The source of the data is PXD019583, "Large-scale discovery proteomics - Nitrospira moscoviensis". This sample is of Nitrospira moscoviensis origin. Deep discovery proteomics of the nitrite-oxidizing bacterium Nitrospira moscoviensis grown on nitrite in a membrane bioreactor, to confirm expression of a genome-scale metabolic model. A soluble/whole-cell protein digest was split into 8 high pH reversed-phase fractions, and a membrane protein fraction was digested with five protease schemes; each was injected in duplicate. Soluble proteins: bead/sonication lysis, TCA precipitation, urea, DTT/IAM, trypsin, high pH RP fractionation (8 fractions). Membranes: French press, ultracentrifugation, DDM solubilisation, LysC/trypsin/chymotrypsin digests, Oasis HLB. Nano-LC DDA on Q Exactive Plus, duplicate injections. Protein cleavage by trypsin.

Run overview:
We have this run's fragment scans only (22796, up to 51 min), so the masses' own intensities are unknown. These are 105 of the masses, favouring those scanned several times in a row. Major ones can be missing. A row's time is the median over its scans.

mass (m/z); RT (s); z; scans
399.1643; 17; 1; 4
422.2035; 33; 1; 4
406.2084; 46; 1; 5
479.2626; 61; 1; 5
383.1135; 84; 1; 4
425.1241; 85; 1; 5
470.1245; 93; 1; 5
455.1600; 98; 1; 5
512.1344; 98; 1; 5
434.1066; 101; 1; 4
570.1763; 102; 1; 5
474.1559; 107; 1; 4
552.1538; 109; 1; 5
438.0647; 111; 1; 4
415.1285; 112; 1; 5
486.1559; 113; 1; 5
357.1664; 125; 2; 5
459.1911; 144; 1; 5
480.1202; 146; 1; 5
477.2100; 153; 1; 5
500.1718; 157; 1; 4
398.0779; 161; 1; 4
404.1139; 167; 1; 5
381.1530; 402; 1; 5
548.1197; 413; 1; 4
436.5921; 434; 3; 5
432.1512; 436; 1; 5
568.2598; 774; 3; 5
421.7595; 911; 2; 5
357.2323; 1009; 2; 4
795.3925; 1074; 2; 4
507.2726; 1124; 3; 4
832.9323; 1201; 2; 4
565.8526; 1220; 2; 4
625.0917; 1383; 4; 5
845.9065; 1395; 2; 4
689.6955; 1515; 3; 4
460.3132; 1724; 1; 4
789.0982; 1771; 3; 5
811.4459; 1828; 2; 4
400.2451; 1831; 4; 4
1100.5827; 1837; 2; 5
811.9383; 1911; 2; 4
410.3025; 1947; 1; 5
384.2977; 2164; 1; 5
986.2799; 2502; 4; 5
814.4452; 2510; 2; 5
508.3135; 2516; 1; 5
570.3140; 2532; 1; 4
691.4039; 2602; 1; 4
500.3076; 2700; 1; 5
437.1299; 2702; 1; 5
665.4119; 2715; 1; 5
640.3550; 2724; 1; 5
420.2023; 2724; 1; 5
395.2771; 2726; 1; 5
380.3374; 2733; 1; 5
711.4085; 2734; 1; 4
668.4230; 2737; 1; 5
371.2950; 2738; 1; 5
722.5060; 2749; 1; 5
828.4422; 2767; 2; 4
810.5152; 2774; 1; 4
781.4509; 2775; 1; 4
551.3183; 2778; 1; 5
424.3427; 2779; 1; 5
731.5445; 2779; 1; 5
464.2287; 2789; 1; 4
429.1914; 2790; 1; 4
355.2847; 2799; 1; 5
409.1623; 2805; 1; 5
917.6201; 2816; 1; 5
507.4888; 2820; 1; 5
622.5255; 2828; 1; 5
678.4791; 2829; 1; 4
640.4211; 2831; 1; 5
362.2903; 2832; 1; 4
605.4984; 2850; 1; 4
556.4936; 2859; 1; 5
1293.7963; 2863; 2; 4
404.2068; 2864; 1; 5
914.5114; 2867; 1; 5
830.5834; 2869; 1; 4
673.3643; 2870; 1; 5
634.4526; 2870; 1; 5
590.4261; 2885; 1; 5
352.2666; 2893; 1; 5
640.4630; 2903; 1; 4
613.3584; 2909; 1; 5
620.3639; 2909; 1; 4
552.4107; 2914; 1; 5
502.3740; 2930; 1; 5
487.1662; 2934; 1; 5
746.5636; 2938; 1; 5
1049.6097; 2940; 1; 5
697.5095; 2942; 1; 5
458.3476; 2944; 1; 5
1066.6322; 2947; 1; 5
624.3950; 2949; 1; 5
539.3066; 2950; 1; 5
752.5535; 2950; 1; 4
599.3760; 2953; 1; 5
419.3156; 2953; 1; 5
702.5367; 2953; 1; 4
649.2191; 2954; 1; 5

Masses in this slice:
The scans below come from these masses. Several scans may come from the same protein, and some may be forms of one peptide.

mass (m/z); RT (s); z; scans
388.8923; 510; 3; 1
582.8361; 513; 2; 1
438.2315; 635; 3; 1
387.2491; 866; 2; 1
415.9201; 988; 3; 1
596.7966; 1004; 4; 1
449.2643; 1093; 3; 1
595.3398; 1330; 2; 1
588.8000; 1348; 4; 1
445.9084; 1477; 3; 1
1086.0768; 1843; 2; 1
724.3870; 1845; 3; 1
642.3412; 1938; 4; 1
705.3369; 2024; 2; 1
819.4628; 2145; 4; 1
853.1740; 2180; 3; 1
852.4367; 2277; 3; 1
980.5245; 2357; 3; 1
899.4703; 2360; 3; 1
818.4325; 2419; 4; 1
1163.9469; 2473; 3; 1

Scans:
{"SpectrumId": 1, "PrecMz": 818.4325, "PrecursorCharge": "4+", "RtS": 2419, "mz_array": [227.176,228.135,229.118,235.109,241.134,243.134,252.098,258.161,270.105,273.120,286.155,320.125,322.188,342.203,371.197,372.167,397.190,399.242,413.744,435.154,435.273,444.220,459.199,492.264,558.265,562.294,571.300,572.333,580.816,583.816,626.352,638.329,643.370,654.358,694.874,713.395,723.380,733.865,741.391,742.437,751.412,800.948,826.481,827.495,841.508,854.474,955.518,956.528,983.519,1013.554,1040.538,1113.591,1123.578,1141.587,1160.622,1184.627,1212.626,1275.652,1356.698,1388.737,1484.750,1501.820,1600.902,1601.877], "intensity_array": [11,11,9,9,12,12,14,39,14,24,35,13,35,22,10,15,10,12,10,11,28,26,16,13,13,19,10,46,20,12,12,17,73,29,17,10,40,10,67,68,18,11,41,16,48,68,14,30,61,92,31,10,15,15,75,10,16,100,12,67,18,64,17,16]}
Assignment: TGERPLSIEGTASGQWVLLDFGDVVAHIFR (confidence 0.99)
From: Ribosomal silencing factor RsfS (rsfS, A0A0K2G977)
Labelled peaks: 322.188: y2; 435.273: y3; 572.333: y4; 643.370: y5; 742.437: y6; 841.508: y7; 956.528: y8; 1013.554: y9; 1160.622: y10; 580.816: y10^2; 1275.652: y11; 638.329: y11^2; 1388.737: y12; 694.874: y12^2; 1501.820: y13; 751.412: y13^2; 1600.902: y14; 800.948: y14^2; 444.220: b4; 654.358: b6; 741.391: b7; 371.197: b7^2; 854.474: b8; 983.519: b9; 492.264: b9^2; 1040.538: b10; 1141.587: b11; 571.300: b11^2; 1212.626: b12; 1484.750: b15; 723.380: b7-H2O; 1123.578: b11-H2O; 562.294: b11-H2O^2; 733.865: b15-H2O^2; 713.395: a7; 826.481: a8; 955.518: a9; 1113.591: a11; 1184.627: a12; 227.176: LL internal; 229.118: LD internal; 243.134: IE internal; 258.161: WV-CO internal; 273.120: SGQ internal; 286.155: WV internal; 320.125: DFG internal; 342.203: LLD internal; 372.167: GQW internal; 399.242: WVL internal; 435.154: DFGD internal; 459.199: SGQW internal

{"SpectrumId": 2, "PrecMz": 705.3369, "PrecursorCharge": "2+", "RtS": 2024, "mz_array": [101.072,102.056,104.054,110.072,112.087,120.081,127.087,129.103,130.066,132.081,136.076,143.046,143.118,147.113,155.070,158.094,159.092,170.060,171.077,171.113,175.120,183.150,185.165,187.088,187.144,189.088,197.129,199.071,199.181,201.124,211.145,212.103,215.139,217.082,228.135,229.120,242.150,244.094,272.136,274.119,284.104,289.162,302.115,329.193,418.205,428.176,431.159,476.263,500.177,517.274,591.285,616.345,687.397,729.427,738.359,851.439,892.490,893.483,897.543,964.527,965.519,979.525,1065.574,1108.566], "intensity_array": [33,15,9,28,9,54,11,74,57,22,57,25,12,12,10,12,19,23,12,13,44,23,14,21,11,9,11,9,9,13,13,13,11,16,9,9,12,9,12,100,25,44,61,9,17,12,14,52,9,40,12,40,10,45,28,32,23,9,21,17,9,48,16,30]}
Assignment: DWESYLVVENR (confidence 0.90)
From: Lipoprotein LPP20-like domain-containing protein (NITMOv2_3175, A0A0K2GFE9)
Labelled peaks: 175.120: y1; 289.162: y2; 418.205: y3; 517.274: y4; 616.345: y5; 729.427: y6; 892.490: y7; 979.525: y8; 1108.566: y9; 302.115: b2; 431.159: b3; 158.094: y1-NH3; 272.136: y2-NH3; 284.104: b2-H2O; 500.177: b4-H2O; 274.119: a2; 201.124: VE-CO internal; 229.120: VE internal; 244.094: EN internal; 102.056: Imm-E; 112.087: Imm-R-NH3; 136.076: Imm-Y; 159.092: Imm-W
Apparently also in the isolation window: TDQTLLFDFGPR (2+), giving 217.082: b2; 329.193: y3; 476.263: y4; 591.285: y5; 738.359: y6; 851.439: y7; 964.527: y8; 1065.574: y9

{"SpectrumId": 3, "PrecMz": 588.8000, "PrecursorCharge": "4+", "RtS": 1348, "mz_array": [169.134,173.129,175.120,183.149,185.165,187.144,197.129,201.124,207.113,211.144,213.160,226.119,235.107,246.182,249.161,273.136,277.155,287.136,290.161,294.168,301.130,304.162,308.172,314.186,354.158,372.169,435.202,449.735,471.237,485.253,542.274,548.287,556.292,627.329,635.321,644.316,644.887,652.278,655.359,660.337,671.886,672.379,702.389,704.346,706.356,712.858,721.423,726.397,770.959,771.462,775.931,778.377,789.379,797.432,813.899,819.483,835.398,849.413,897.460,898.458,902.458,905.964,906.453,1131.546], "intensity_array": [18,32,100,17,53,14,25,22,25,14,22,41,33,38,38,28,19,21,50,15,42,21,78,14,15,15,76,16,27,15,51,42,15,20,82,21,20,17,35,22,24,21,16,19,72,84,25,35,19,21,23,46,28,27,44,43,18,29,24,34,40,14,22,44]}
Assignment: GLHYALAAMHRPQAEASLMER (confidence 0.99)
From: Lipoprotein LPP20-like domain-containing protein (NITMOv2_3175, A0A0K2GFE9)
Labelled peaks: 175.120: y1; 304.162: y2; 435.202: y3; 548.287: y4; 635.321: y5; 706.356: y6; 835.398: y7; 1131.546: y10; 712.858: y12^2; 778.377: y13^2; 813.899: y14^2; 849.413: y15^2; 905.964: y16^2; 308.172: b3; 471.237: b4; 542.274: b5; 655.359: b6; 726.397: b7; 797.432: b8; 287.136: y2-NH3; 704.346: y12-NH3^2; 290.161: b3-H2O; 173.129: SL-CO internal; 201.124: SL internal; 207.113: YA-CO internal; 226.119: PQ internal; 235.107: YA internal; 273.136: HY-CO internal; 294.168: HR internal; 301.130: HY internal; 372.169: HYA internal; 485.253: LHYA internal

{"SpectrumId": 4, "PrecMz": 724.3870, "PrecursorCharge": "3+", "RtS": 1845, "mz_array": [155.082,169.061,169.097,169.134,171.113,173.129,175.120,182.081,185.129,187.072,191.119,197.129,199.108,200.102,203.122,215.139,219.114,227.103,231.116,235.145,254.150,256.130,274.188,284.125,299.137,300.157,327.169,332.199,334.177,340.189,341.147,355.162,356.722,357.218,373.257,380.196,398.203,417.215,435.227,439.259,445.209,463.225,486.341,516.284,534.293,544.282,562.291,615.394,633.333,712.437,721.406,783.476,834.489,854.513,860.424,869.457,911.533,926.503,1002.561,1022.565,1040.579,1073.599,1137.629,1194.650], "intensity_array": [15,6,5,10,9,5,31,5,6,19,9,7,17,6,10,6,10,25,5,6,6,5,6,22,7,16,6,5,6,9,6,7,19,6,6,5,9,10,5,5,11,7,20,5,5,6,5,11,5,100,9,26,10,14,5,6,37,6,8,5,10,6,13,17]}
Assignment: EGLYVASGTVGPEGAAPELVVR (confidence 0.99)
From: Lipoprotein LPP20-like domain-containing protein (NITMOv2_3175, A0A0K2GFE9)
Labelled peaks: 175.120: y1; 274.188: y2; 373.257: y3; 486.341: y4; 712.437: y6; 356.722: y6^2; 783.476: y7; 854.513: y8; 911.533: y9; 1040.579: y10; 1137.629: y11; 1194.650: y12; 187.072: b2; 300.157: b3; 463.225: b4; 562.291: b5; 633.333: b6; 1022.565: y10-H2O; 169.061: b2-H2O; 445.209: b4-H2O; 544.282: b5-H2O; 860.424: b9-H2O; 435.227: a4; 534.293: a5; 155.082: GP internal; 169.097: AP internal; 171.113: GL internal; 199.108: PE-CO internal; 200.102: GAA internal; 227.103: PE internal; 254.150: VGP internal; 284.125: GPE internal; 334.177: GLY internal; 340.189: PEL internal; 341.147: GPEG internal; 355.162: PEGA internal; 439.259: PELV internal

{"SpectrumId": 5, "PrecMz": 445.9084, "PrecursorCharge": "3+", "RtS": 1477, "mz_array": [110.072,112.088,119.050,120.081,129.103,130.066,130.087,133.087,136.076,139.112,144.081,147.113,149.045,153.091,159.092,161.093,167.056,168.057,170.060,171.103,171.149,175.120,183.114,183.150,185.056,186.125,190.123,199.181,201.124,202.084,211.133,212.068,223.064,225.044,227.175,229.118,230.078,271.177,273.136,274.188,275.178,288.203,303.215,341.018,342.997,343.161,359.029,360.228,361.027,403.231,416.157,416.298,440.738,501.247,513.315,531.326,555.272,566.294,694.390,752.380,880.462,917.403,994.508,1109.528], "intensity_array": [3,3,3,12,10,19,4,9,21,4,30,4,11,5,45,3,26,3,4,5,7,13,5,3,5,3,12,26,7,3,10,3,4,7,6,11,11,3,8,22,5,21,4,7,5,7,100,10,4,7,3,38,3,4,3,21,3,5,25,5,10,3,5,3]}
Assignment: ILDNWYDLRK (confidence 0.99)
From: Lipoprotein LPP20-like domain-containing protein (NITMOv2_3175, A0A0K2GFE9)
Labelled peaks: 147.113: y1; 303.215: y2; 416.298: y3; 531.326: y4; 694.390: y5; 880.462: y6; 440.738: y6^2; 994.508: y7; 1109.528: y8; 555.272: y8^2; 227.175: b2; 129.103: y1-H2O; 130.087: y1-NH3; 513.315: y4-H2O; 199.181: a2; 343.161: LDN internal; 416.157: DNW internal; 112.088: Imm-R-NH3; 136.076: Imm-Y; 159.092: Imm-W

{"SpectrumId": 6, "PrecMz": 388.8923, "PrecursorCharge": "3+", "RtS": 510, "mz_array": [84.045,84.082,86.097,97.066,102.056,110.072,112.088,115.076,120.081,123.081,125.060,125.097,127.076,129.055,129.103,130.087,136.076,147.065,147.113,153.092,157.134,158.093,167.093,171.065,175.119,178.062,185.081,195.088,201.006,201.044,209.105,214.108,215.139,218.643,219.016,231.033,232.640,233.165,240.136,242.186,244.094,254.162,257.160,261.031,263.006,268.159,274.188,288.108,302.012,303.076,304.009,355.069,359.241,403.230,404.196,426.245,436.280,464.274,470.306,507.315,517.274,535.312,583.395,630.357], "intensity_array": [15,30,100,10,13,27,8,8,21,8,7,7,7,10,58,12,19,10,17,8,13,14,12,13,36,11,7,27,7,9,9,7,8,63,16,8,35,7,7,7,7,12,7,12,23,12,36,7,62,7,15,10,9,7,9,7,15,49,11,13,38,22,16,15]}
Assignment: LRGHALNEVR (confidence 0.99)
From: Toluene transporter subunit: ATP-binding component of ABC superfamily (yrbF, A0A0K2G874)
Labelled peaks: 175.119: y1; 274.188: y2; 403.230: y3; 517.274: y4; 630.357: y5; 464.274: b4; 232.640: b4^2; 535.312: b5; 268.159: b5^2; 158.093: y1-NH3; 257.160: y2-NH3; 436.280: a4; 507.315: a5; 84.045: Imm-E-H2O; 86.097: Imm-L/I; 102.056: Imm-E; 110.072: Imm-H; 112.088: Imm-R-NH3

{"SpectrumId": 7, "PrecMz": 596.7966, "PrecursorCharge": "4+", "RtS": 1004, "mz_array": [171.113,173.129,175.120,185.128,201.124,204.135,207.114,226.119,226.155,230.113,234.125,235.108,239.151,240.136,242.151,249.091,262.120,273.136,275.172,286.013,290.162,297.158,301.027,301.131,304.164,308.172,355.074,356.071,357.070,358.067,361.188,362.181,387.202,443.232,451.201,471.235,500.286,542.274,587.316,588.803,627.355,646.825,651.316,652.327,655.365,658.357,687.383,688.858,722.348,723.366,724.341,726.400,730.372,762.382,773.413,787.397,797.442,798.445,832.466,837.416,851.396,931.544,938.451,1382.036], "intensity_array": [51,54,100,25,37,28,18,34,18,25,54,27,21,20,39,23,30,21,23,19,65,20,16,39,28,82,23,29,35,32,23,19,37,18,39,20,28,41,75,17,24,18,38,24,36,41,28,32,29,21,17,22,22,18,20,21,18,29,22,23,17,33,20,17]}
Against scan 3, the neutral mass is about 31.99 Da heavier. Shared peaks include that scan's b3, b4, b5, b6, b7, b8, y1 and y2.
Assignment: GLHYALAAM(ox)HRPQAEASLM(ox)ER (confidence 0.99)
From: Lipoprotein LPP20-like domain-containing protein (NITMOv2_3175, A0A0K2GFE9)
Labelled peaks: 175.120: y1; 304.164: y2; 451.201: y3; 651.316: y5; 722.348: y6; 851.396: y7; 652.327: y11^2; 171.113: b2; 308.172: b3; 471.235: b4; 542.274: b5; 655.365: b6; 726.400: b7; 797.442: b8; 387.202: y3-CH4SO; 500.286: y4-CH4SO; 587.316: y5-CH4SO; 658.357: y6-CH4SO; 787.397: y7-CH4SO; 290.162: b3-H2O; 723.366: b13-NH3^2; 297.158: PQA internal

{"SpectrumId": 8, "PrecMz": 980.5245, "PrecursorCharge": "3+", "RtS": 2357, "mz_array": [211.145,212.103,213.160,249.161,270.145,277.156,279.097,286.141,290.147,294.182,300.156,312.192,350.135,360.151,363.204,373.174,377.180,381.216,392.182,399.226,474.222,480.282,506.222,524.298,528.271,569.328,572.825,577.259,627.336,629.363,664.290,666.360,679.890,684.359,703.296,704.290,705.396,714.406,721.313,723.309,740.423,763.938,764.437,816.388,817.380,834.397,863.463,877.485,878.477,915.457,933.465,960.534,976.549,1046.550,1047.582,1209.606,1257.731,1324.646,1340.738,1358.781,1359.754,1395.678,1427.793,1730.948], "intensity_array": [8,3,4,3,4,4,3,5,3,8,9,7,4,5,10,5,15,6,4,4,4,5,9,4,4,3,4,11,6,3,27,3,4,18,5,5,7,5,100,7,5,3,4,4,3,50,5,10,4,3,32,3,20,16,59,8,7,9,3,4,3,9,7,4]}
Assignment: ALDVEVLHVAPLTSVADYLVLGSAESDR (confidence 0.99)
From: Ribosomal silencing factor RsfS (rsfS, A0A0K2G977)
Labelled peaks: 290.147: y2; 377.180: y3; 506.222: y4; 577.259: y5; 664.290: y6; 721.313: y7; 834.397: y8; 933.465: y9; 1046.550: y10; 1209.606: y11; 1324.646: y12; 1395.678: y13; 300.156: b3; 399.226: b4; 528.271: b5; 627.336: b6; 740.423: b7; 877.485: b8; 976.549: b9; 1047.582: b10; 524.298: b10^2; 572.825: b11^2; 1257.731: b12; 629.363: b12^2; 1358.781: b13; 679.890: b13^2; 1730.948: b17; 360.151: y3-NH3; 703.296: y7-H2O; 704.290: y7-NH3; 816.388: y8-H2O; 817.380: y8-NH3; 915.457: y9-H2O; 381.216: b4-H2O; 1427.793: b14-H2O; 714.406: b14-H2O^2; 763.938: b15-H2O^2; 211.145: PL internal; 213.160: VL internal; 249.161: YL-CO internal; 277.156: YL internal; 279.097: DY internal; 286.141: VAD internal; 294.182: PLT-H2O internal; 312.192: PLT internal; 350.135: ADY internal; 373.174: SVAD internal; 392.182: DYL internal; 569.328: PLTSVA internal; 764.437: b15-H2O^2 13C

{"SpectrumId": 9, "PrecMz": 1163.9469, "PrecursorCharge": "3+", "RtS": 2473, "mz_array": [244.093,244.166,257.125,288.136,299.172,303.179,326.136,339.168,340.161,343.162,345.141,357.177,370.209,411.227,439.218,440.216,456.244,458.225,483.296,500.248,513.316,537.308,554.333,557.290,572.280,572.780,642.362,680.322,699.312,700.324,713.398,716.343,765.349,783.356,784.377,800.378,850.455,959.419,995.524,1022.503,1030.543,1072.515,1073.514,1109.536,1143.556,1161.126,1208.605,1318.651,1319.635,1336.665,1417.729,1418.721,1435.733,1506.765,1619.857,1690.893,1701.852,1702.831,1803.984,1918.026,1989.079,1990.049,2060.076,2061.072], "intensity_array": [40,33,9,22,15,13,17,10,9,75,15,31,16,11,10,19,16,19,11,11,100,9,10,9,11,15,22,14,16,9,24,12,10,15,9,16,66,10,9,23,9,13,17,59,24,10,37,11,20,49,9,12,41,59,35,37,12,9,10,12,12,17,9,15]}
Assignment: VNELTNELEQFLAANLALAVQVSGDHAEPIQR (confidence 0.99)
From: Lipoprotein LPP20-like domain-containing protein (NITMOv2_3175, A0A0K2GFE9)
Labelled peaks: 303.179: y2; 513.316: y4; 642.362: y5; 713.398: y6; 850.455: y7; 1022.503: y9; 1109.536: y10; 1208.605: y11; 1336.665: y12; 1435.733: y13; 1506.765: y14; 1619.857: y15; 1690.893: y16; 1803.984: y17; 1918.026: y18; 1989.079: y19; 2060.076: y20; 1030.543: y20^2; 343.162: b3; 456.244: b4; 557.290: b5; 800.378: b7; 1318.651: y12-H2O; 1319.635: y12-NH3; 1417.729: y13-H2O; 1418.721: y13-NH3; 326.136: b3-NH3; 439.218: b4-NH3; 783.356: b7-NH3; 244.093: NE internal; 257.125: AAN internal; 299.172: ANL internal; 339.168: NEL-H2O internal; 345.141: TNE internal; 357.177: NEL internal; 370.209: LAAN internal; 411.227: AEPI internal; 458.225: NELT internal; 2061.072: y20 13C

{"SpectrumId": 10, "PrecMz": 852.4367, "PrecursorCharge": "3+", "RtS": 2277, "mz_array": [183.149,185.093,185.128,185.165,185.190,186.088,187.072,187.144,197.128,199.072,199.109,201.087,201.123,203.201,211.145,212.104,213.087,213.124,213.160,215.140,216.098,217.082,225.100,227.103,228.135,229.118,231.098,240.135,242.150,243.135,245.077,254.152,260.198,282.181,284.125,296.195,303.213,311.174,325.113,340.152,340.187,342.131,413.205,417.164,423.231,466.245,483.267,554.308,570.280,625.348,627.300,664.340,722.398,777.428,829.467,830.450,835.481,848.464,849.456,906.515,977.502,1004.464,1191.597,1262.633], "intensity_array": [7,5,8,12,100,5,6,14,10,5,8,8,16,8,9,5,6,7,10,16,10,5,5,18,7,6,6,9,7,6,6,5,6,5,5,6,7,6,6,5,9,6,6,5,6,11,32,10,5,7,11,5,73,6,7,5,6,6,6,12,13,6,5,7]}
Assignment: TADPEITEFISVGGTMALPAAPPNR (confidence 0.90)
From: Toluene transporter subunit: ATP-binding component of ABC superfamily (yrbF, A0A0K2G874)
Labelled peaks: 483.267: y4; 554.308: y5; 625.348: y6; 722.398: y7; 835.481: y8; 906.515: y9; 627.300: b6; 1004.464: b9; 466.245: y4-NH3; 216.098: GGT internal; 240.135: PAA internal; 282.181: ALP internal; 284.125: ADP internal; 340.187: PEI internal; 342.131: DPE internal; 570.280: PEITE internal

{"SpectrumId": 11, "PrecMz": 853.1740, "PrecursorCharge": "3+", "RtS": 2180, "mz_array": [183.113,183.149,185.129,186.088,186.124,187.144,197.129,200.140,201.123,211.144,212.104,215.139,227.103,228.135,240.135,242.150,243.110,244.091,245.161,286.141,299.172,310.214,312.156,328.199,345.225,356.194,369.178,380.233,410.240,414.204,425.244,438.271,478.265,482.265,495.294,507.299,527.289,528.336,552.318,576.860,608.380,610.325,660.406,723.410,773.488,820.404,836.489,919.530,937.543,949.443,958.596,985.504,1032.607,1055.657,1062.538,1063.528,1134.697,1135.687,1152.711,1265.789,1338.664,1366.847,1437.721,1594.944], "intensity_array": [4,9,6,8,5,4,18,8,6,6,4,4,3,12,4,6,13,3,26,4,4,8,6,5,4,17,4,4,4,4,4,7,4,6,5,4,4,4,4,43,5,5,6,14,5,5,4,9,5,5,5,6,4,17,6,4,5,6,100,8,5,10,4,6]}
Assignment: LGGQPVLQGIDLTIPPGKLTTIIGR (confidence 0.99)
From: Toluene transporter subunit: ATP-binding component of ABC superfamily (yrbF, A0A0K2G874)
Labelled peaks: 345.225: y3; 660.406: y6; 773.488: y7; 958.596: y9; 1055.657: y10; 528.336: y10^2; 1152.711: y11; 576.860: y11^2; 1265.789: y12; 1366.847: y13; 1594.944: y15; 228.135: b3; 356.194: b4; 552.318: b6; 328.199: y3-NH3; 1134.697: y11-H2O; 1135.687: y11-NH3; 200.140: a3; 183.149: IP-CO internal; 186.088: GQ internal; 186.124: GK internal; 187.144: LT-CO internal; 197.129: PV internal; 211.144: IP internal; 215.139: LT internal; 242.150: LQ internal; 243.110: GGQ internal; 286.141: GID internal; 299.172: LQG internal; 310.214: PVL internal; 438.271: QPVL internal; 495.294: PVLQG internal; 608.380: PVLQGI internal

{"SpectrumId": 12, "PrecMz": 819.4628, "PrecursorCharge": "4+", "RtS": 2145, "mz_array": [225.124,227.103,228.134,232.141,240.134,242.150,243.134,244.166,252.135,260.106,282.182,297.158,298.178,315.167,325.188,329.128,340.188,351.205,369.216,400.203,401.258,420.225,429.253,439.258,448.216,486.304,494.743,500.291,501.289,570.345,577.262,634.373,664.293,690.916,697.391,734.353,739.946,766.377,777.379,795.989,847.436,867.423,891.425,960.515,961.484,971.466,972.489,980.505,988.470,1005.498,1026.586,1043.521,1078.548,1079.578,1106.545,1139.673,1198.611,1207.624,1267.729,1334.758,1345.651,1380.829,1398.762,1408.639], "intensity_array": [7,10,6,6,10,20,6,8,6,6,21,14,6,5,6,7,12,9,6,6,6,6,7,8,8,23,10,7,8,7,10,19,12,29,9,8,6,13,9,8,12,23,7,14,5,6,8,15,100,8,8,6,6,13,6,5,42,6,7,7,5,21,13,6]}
Assignment: LKDGTRIEILQLPLASSLQPIPNLSESEGR (confidence 0.90)
From: Putative Outer membrane lipoprotein Slp (NITMOv2_0556, A0A0K2G8S3)
Labelled peaks: 232.141: y2; 448.216: y4; 577.262: y5; 664.293: y6; 777.379: y7; 891.425: y8; 988.470: y9; 494.743: y9^2; 1198.611: y11; 1026.586: b9; 1139.673: b10; 570.345: b10^2; 1267.729: b11; 634.373: b11^2; 1380.829: b12; 690.916: b12^2; 795.989: b14^2; 340.188: b3-NH3; 225.124: IE-H2O internal; 228.134: NL internal; 242.150: LQ internal; 243.134: IE internal; 282.182: PLA internal; 297.158: NLS-H2O internal; 315.167: NLS internal; 325.188: IPN internal; 369.216: PLAS internal

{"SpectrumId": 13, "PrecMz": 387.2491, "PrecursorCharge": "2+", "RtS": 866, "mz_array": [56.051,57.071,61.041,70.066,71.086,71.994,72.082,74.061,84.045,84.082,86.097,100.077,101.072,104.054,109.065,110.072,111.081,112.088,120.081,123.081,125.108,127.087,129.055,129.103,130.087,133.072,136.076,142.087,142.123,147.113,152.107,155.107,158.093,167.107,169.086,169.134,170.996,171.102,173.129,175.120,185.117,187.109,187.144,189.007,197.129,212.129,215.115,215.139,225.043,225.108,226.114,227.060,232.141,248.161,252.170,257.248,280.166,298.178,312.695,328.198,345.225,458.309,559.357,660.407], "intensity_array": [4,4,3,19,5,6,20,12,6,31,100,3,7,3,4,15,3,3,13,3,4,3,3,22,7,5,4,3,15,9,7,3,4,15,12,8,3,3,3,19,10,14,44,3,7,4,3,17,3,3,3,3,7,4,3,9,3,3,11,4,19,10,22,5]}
Assignment: LTTIIGR (confidence 0.99)
From: Toluene transporter subunit: ATP-binding component of ABC superfamily (yrbF, A0A0K2G874)
Labelled peaks: 175.120: y1; 232.141: y2; 345.225: y3; 458.309: y4; 559.357: y5; 660.407: y6; 215.139: b2; 158.093: y1-NH3; 215.115: y2-NH3; 328.198: y3-NH3; 197.129: b2-H2O; 298.178: b3-H2O; 187.144: a2; 74.061: Imm-T; 86.097: Imm-L/I; 112.088: Imm-R-NH3

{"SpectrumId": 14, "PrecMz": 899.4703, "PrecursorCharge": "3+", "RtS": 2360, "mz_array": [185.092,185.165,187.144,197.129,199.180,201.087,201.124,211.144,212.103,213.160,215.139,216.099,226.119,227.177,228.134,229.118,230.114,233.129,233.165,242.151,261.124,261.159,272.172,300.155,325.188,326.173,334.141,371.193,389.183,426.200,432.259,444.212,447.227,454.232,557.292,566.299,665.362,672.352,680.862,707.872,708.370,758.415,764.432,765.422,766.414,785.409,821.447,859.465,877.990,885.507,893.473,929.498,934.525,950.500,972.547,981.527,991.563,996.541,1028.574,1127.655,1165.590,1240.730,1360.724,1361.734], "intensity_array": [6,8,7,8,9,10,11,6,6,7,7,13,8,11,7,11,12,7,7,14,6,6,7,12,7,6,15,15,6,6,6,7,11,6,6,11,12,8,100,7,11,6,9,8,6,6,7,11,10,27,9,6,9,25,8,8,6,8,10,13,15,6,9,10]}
Assignment: GLADVQQELAYFPYQLTEQGGVIR with an M+1 precursor (confidence 0.60); alternatively something unlisted (confidence 0.40)
From: Chaperone protein DnaK (dnaK, A0A0K2GIK4), if the peptide is right
Labelled peaks: 758.415: y7; 859.465: y8; 972.547: y9; 1360.724: y12; 680.862: y12^2; 242.151: b3; 371.193: y7-NH3^2; 672.352: y12-NH3^2; 566.299: b6-H2O; 300.155: LAD internal; 389.183: PYQ internal; 1361.734: y12 13C

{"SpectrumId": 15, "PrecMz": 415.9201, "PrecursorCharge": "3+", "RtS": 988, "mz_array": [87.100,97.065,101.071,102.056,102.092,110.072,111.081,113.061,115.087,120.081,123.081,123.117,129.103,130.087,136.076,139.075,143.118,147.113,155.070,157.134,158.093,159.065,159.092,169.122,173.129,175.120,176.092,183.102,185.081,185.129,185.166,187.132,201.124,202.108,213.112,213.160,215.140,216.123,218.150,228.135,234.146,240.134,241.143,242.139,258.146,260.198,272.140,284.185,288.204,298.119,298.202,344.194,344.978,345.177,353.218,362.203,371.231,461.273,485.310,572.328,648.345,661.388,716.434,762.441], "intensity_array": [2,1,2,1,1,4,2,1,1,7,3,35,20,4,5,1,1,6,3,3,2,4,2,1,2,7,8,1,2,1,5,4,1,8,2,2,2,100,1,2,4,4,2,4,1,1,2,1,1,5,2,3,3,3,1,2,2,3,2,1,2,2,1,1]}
Assignment: IEKLTSLVQSK (confidence 0.90)
From: Peptidase M48 domain-containing protein (NITMOv2_1069, A0A0K2G986)
Labelled peaks: 147.113: y1; 234.146: y2; 362.203: y3; 461.273: y4; 661.388: y6; 762.441: y7; 371.231: b3; 129.103: y1-H2O; 130.087: y1-NH3; 344.194: y3-H2O; 345.177: y3-NH3; 353.218: b3-H2O; 215.140: a2; 101.071: Imm-Q; 102.056: Imm-E

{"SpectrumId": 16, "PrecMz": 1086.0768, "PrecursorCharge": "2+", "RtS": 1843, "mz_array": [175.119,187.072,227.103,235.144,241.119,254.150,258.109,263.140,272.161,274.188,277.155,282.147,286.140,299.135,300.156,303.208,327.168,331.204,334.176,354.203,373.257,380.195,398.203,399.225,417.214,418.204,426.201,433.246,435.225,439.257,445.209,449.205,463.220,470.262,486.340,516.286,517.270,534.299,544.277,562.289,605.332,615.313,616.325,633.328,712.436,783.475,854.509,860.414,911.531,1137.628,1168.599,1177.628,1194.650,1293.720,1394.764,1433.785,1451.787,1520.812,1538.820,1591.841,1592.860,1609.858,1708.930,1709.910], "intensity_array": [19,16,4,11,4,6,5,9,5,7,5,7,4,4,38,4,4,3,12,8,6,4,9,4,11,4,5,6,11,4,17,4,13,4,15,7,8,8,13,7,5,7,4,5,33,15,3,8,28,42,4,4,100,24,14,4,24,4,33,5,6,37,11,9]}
Same neutral mass as scan 4, at another charge and at about the same time. The peaks in common include scan 4's y3, y4, y6, y7, y8, y9, y11 and y12.
Assignment: EGLYVASGTVGPEGAAPELVVR (confidence 0.99)
From: Lipoprotein LPP20-like domain-containing protein (NITMOv2_3175, A0A0K2GFE9)
Labelled peaks: 175.119: y1; 274.188: y2; 373.257: y3; 486.340: y4; 712.436: y6; 783.475: y7; 854.509: y8; 911.531: y9; 1137.628: y11; 1194.650: y12; 1293.720: y13; 1394.764: y14; 1451.787: y15; 1538.820: y16; 1609.858: y17; 1708.930: y18; 187.072: b2; 300.156: b3; 463.220: b4; 562.289: b5; 633.328: b6; 1177.628: y12-NH3; 1433.785: y15-H2O; 1520.812: y16-H2O; 1591.841: y17-H2O; 282.147: b3-H2O; 445.209: b4-H2O; 544.277: b5-H2O; 615.313: b6-H2O; 860.414: b9-H2O; 272.161: a3; 435.225: a4; 605.332: a6; 227.103: PE internal; 235.144: YV-CO internal; 254.150: VGP internal; 258.109: EGA internal; 263.140: YV internal; 277.155: LY internal; 334.176: GLY internal; 426.201: PEGAA internal; 433.246: GLYV internal; 439.257: PELV internal

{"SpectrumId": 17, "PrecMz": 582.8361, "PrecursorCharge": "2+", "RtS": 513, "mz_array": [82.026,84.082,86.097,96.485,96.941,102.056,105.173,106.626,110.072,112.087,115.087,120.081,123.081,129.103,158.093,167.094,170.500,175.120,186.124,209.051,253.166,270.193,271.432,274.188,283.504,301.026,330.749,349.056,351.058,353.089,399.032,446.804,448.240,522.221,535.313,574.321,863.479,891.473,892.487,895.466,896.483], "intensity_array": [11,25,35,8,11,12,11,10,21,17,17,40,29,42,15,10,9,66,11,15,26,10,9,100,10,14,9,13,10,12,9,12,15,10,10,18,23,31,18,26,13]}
The same neutral mass as scan 6, at another charge and at about the same time. Recurring here: that scan's b5, y1 and y2.
Assignment: LRGHALNEVR (confidence 0.90)
From: Toluene transporter subunit: ATP-binding component of ABC superfamily (yrbF, A0A0K2G874)
Labelled peaks: 175.120: y1; 274.188: y2; 895.466: y8; 448.240: y8^2; 270.193: b2; 535.313: b5; 891.473: b8; 158.093: y1-NH3; 253.166: b2-NH3; 574.321: precursor-NH3^2; 86.097: Imm-L/I; 102.056: Imm-E; 110.072: Imm-H; 112.087: Imm-R-NH3

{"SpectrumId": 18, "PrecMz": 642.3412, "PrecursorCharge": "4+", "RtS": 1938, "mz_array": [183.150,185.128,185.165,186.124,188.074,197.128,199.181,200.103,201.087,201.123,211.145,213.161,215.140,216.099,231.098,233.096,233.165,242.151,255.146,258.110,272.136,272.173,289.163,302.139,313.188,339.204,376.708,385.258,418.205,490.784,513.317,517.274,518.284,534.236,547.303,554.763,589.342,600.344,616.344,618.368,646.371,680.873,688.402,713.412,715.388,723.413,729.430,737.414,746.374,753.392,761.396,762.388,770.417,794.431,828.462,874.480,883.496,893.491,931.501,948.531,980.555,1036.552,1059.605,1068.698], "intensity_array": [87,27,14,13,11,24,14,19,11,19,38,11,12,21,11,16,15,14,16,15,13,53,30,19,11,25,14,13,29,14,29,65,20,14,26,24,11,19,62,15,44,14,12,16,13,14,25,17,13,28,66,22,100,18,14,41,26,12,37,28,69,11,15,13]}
Compared with scan 2, the neutral mass is about 1156.68 Da heavier. Recurring here: that scan's y2, y3, y4, y5 and y6.
Assignment: IFKAEVAAQAKDWESYLVVENR (confidence 0.90)
From: Lipoprotein LPP20-like domain-containing protein (NITMOv2_3175, A0A0K2GFE9)
Labelled peaks: 289.163: y2; 418.205: y3; 517.274: y4; 616.344: y5; 729.430: y6; 589.342: b5; 688.402: b6; 272.136: y2-NH3; 874.480: y7-H2O; 186.124: b3-H2O^2; 233.165: a2
Apparently also in the isolation window: RNYLVDLGKTEAILPIQEQIPR (4+), giving 272.173: y2; 385.258: y3; 513.317: y4; 547.303: b4; 646.371: b5; 761.396: b6; 770.417: y6; 883.496: y7; 931.501: b8; 980.555: y8; 1059.605: b9

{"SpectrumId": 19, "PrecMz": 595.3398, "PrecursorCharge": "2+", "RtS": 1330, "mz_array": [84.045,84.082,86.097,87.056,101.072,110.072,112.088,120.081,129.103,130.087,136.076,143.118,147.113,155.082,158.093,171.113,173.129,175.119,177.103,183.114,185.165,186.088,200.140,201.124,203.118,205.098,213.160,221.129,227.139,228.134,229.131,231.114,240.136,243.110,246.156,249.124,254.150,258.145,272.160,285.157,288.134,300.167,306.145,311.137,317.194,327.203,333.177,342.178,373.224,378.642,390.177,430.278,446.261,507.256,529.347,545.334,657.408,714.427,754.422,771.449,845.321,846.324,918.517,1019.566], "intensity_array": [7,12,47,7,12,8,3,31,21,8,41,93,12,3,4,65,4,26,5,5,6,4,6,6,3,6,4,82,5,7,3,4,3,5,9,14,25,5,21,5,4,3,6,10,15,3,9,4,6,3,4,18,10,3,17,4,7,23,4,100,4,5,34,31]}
Assignment: AVTFGGQVLAAR (confidence 0.99)
From: Putative Outer membrane lipoprotein Slp (NITMOv2_0556, A0A0K2G8S3)
Labelled peaks: 175.119: y1; 246.156: y2; 317.194: y3; 430.278: y4; 529.347: y5; 657.408: y6; 714.427: y7; 771.449: y8; 918.517: y9; 1019.566: y10; 171.113: b2; 272.160: b3; 158.093: y1-NH3; 229.131: y2-NH3; 300.167: y3-NH3; 754.422: y8-NH3; 254.150: b3-H2O; 143.118: a2; 173.129: VT-CO internal; 177.103: FG-CO internal; 183.114: VT-H2O internal; 185.165: VL-CO internal; 186.088: GQ internal; 200.140: QV-CO internal; 201.124: VT internal; 205.098: FG internal; 213.160: VL internal; 221.129: TF-CO internal; 228.134: QV internal; 231.114: TF-H2O internal; 243.110: GGQ internal; 249.124: TF internal; 285.157: GQV internal; 288.134: TFG-H2O internal; 306.145: TFG internal; 342.178: GGQV internal; 390.177: FGGQ internal; 84.045: Imm-Q-NH3; 86.097: Imm-L/I; 101.072: Imm-Q; 112.088: Imm-R-NH3; 120.081: Imm-F

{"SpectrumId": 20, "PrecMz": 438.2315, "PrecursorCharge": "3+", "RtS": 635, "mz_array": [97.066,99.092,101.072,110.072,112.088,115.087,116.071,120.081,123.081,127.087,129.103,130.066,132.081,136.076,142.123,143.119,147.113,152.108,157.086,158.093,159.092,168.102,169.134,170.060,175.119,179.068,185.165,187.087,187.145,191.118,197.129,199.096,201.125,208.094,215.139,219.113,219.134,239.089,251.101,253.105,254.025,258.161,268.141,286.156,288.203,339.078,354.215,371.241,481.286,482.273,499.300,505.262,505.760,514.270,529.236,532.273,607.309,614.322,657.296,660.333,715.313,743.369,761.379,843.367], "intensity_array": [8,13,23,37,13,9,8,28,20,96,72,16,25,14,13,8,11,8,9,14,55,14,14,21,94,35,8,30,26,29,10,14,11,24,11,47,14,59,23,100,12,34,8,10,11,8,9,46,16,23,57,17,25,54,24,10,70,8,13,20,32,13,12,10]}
Assignment: VWQREDQPVR (confidence 0.99)
From: Putative Outer membrane lipoprotein Slp (NITMOv2_0556, A0A0K2G8S3)
Labelled peaks: 175.119: y1; 371.241: y3; 499.300: y4; 614.322: y5; 743.369: y6; 514.270: y8^2; 607.309: y9^2; 286.156: b2; 158.093: y1-NH3; 354.215: y3-NH3; 481.286: y4-H2O; 482.273: y4-NH3; 505.262: y8-H2O^2; 505.760: y8-NH3^2; 258.161: a2; 529.236: QRED internal; 101.072: Imm-Q; 112.088: Imm-R-NH3; 159.092: Imm-W

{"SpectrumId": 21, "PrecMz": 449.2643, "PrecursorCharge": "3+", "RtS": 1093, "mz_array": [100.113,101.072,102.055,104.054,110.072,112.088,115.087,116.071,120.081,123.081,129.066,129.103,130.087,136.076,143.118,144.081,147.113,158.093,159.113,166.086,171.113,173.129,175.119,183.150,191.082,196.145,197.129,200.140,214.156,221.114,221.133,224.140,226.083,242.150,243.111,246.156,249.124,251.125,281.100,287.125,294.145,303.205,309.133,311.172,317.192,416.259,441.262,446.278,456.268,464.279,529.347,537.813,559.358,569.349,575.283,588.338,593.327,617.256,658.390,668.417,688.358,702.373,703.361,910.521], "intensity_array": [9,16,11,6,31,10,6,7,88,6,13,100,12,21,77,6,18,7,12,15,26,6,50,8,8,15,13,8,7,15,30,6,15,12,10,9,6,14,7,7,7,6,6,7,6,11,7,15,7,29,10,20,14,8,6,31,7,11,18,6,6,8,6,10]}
Assignment: AVTFGGQVLAARR (confidence 0.90)
From: Putative Outer membrane lipoprotein Slp (NITMOv2_0556, A0A0K2G8S3)
Labelled peaks: 175.119: y1; 464.279: y9^2; 537.813: y10^2; 588.338: y11^2; 171.113: b2; 158.093: y1-NH3; 456.268: y4-NH3; 569.349: y5-NH3; 668.417: y6-NH3; 910.521: y9-NH3; 143.118: a2; 243.111: GGQ internal; 101.072: Imm-Q; 112.088: Imm-R-NH3; 120.081: Imm-F

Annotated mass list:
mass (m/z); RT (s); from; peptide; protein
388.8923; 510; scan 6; LRGHALNEVR; yrbF
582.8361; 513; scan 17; LRGHALNEVR; yrbF
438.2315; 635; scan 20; VWQREDQPVR; Putative Outer membrane lipoprotein Slp (A0A0K2G8S3)
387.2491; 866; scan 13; LTTIIGR; yrbF
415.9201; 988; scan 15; IEKLTSLVQSK; Peptidase M48 domain-containing protein (A0A0K2G986)
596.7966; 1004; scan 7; GLHYALAAM(ox)HRPQAEASLM(ox)ER; Lipoprotein LPP20-like domain-containing protein (A0A0K2GFE9)
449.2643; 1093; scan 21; AVTFGGQVLAARR; Putative Outer membrane lipoprotein Slp (A0A0K2G8S3)
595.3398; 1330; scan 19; AVTFGGQVLAAR; Putative Outer membrane lipoprotein Slp (A0A0K2G8S3)
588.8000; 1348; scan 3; GLHYALAAMHRPQAEASLMER; Lipoprotein LPP20-like domain-containing protein (A0A0K2GFE9)
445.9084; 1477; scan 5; ILDNWYDLRK; Lipoprotein LPP20-like domain-containing protein (A0A0K2GFE9)
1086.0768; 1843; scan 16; EGLYVASGTVGPEGAAPELVVR; Lipoprotein LPP20-like domain-containing protein (A0A0K2GFE9)
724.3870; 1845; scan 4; EGLYVASGTVGPEGAAPELVVR; Lipoprotein LPP20-like domain-containing protein (A0A0K2GFE9)
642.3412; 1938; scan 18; IFKAEVAAQAKDWESYLVVENR; Lipoprotein LPP20-like domain-containing protein (A0A0K2GFE9)
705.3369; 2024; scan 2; DWESYLVVENR; Lipoprotein LPP20-like domain-containing protein (A0A0K2GFE9)
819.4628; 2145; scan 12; LKDGTRIEILQLPLASSLQPIPNLSESEGR; Putative Outer membrane lipoprotein Slp (A0A0K2G8S3)
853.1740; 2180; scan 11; LGGQPVLQGIDLTIPPGKLTTIIGR; yrbF
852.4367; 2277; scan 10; TADPEITEFISVGGTMALPAAPPNR; yrbF
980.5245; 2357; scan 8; ALDVEVLHVAPLTSVADYLVLGSAESDR; rsfS
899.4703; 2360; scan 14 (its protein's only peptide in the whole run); GLADVQQELAYFPYQLTEQGGVIR with an M+1 precursor (uncertain); dnaK, if the peptide is right (rests on one peptide)
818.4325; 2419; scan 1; TGERPLSIEGTASGQWVLLDFGDVVAHIFR; rsfS
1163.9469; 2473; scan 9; VNELTNELEQFLAANLALAVQVSGDHAEPIQR; Lipoprotein LPP20-like domain-containing protein (A0A0K2GFE9)

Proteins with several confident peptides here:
- Scans 1 and 8: 2 peptides of Ribosomal silencing factor RsfS (rsfS, A0A0K2G977). These scans cover residues 12-39 and 55-84 of its 131 residues.
- Scans 2, 3, 4, 5, 7, 9, 16 and 18: 6 peptides of Lipoprotein LPP20-like domain-containing protein (NITMOv2_3175, A0A0K2GFE9). These scans cover residues 72-93, 121-151, 212-243 and 252-273 of its 376 residues.
- Scans 6, 10, 11, 13 and 17: 4 peptides of Toluene transporter subunit: ATP-binding component of ABC superfamily (yrbF, A0A0K2G874). These scans cover residues 11-35, 68-77 and 228-252 of its 252 residues.
- Scans 12, 19, 20 and 21: 4 peptides of Putative Outer membrane lipoprotein Slp (NITMOv2_0556, A0A0K2G8S3). These scans cover residues 51-93 and 144-153 of its 176 residues.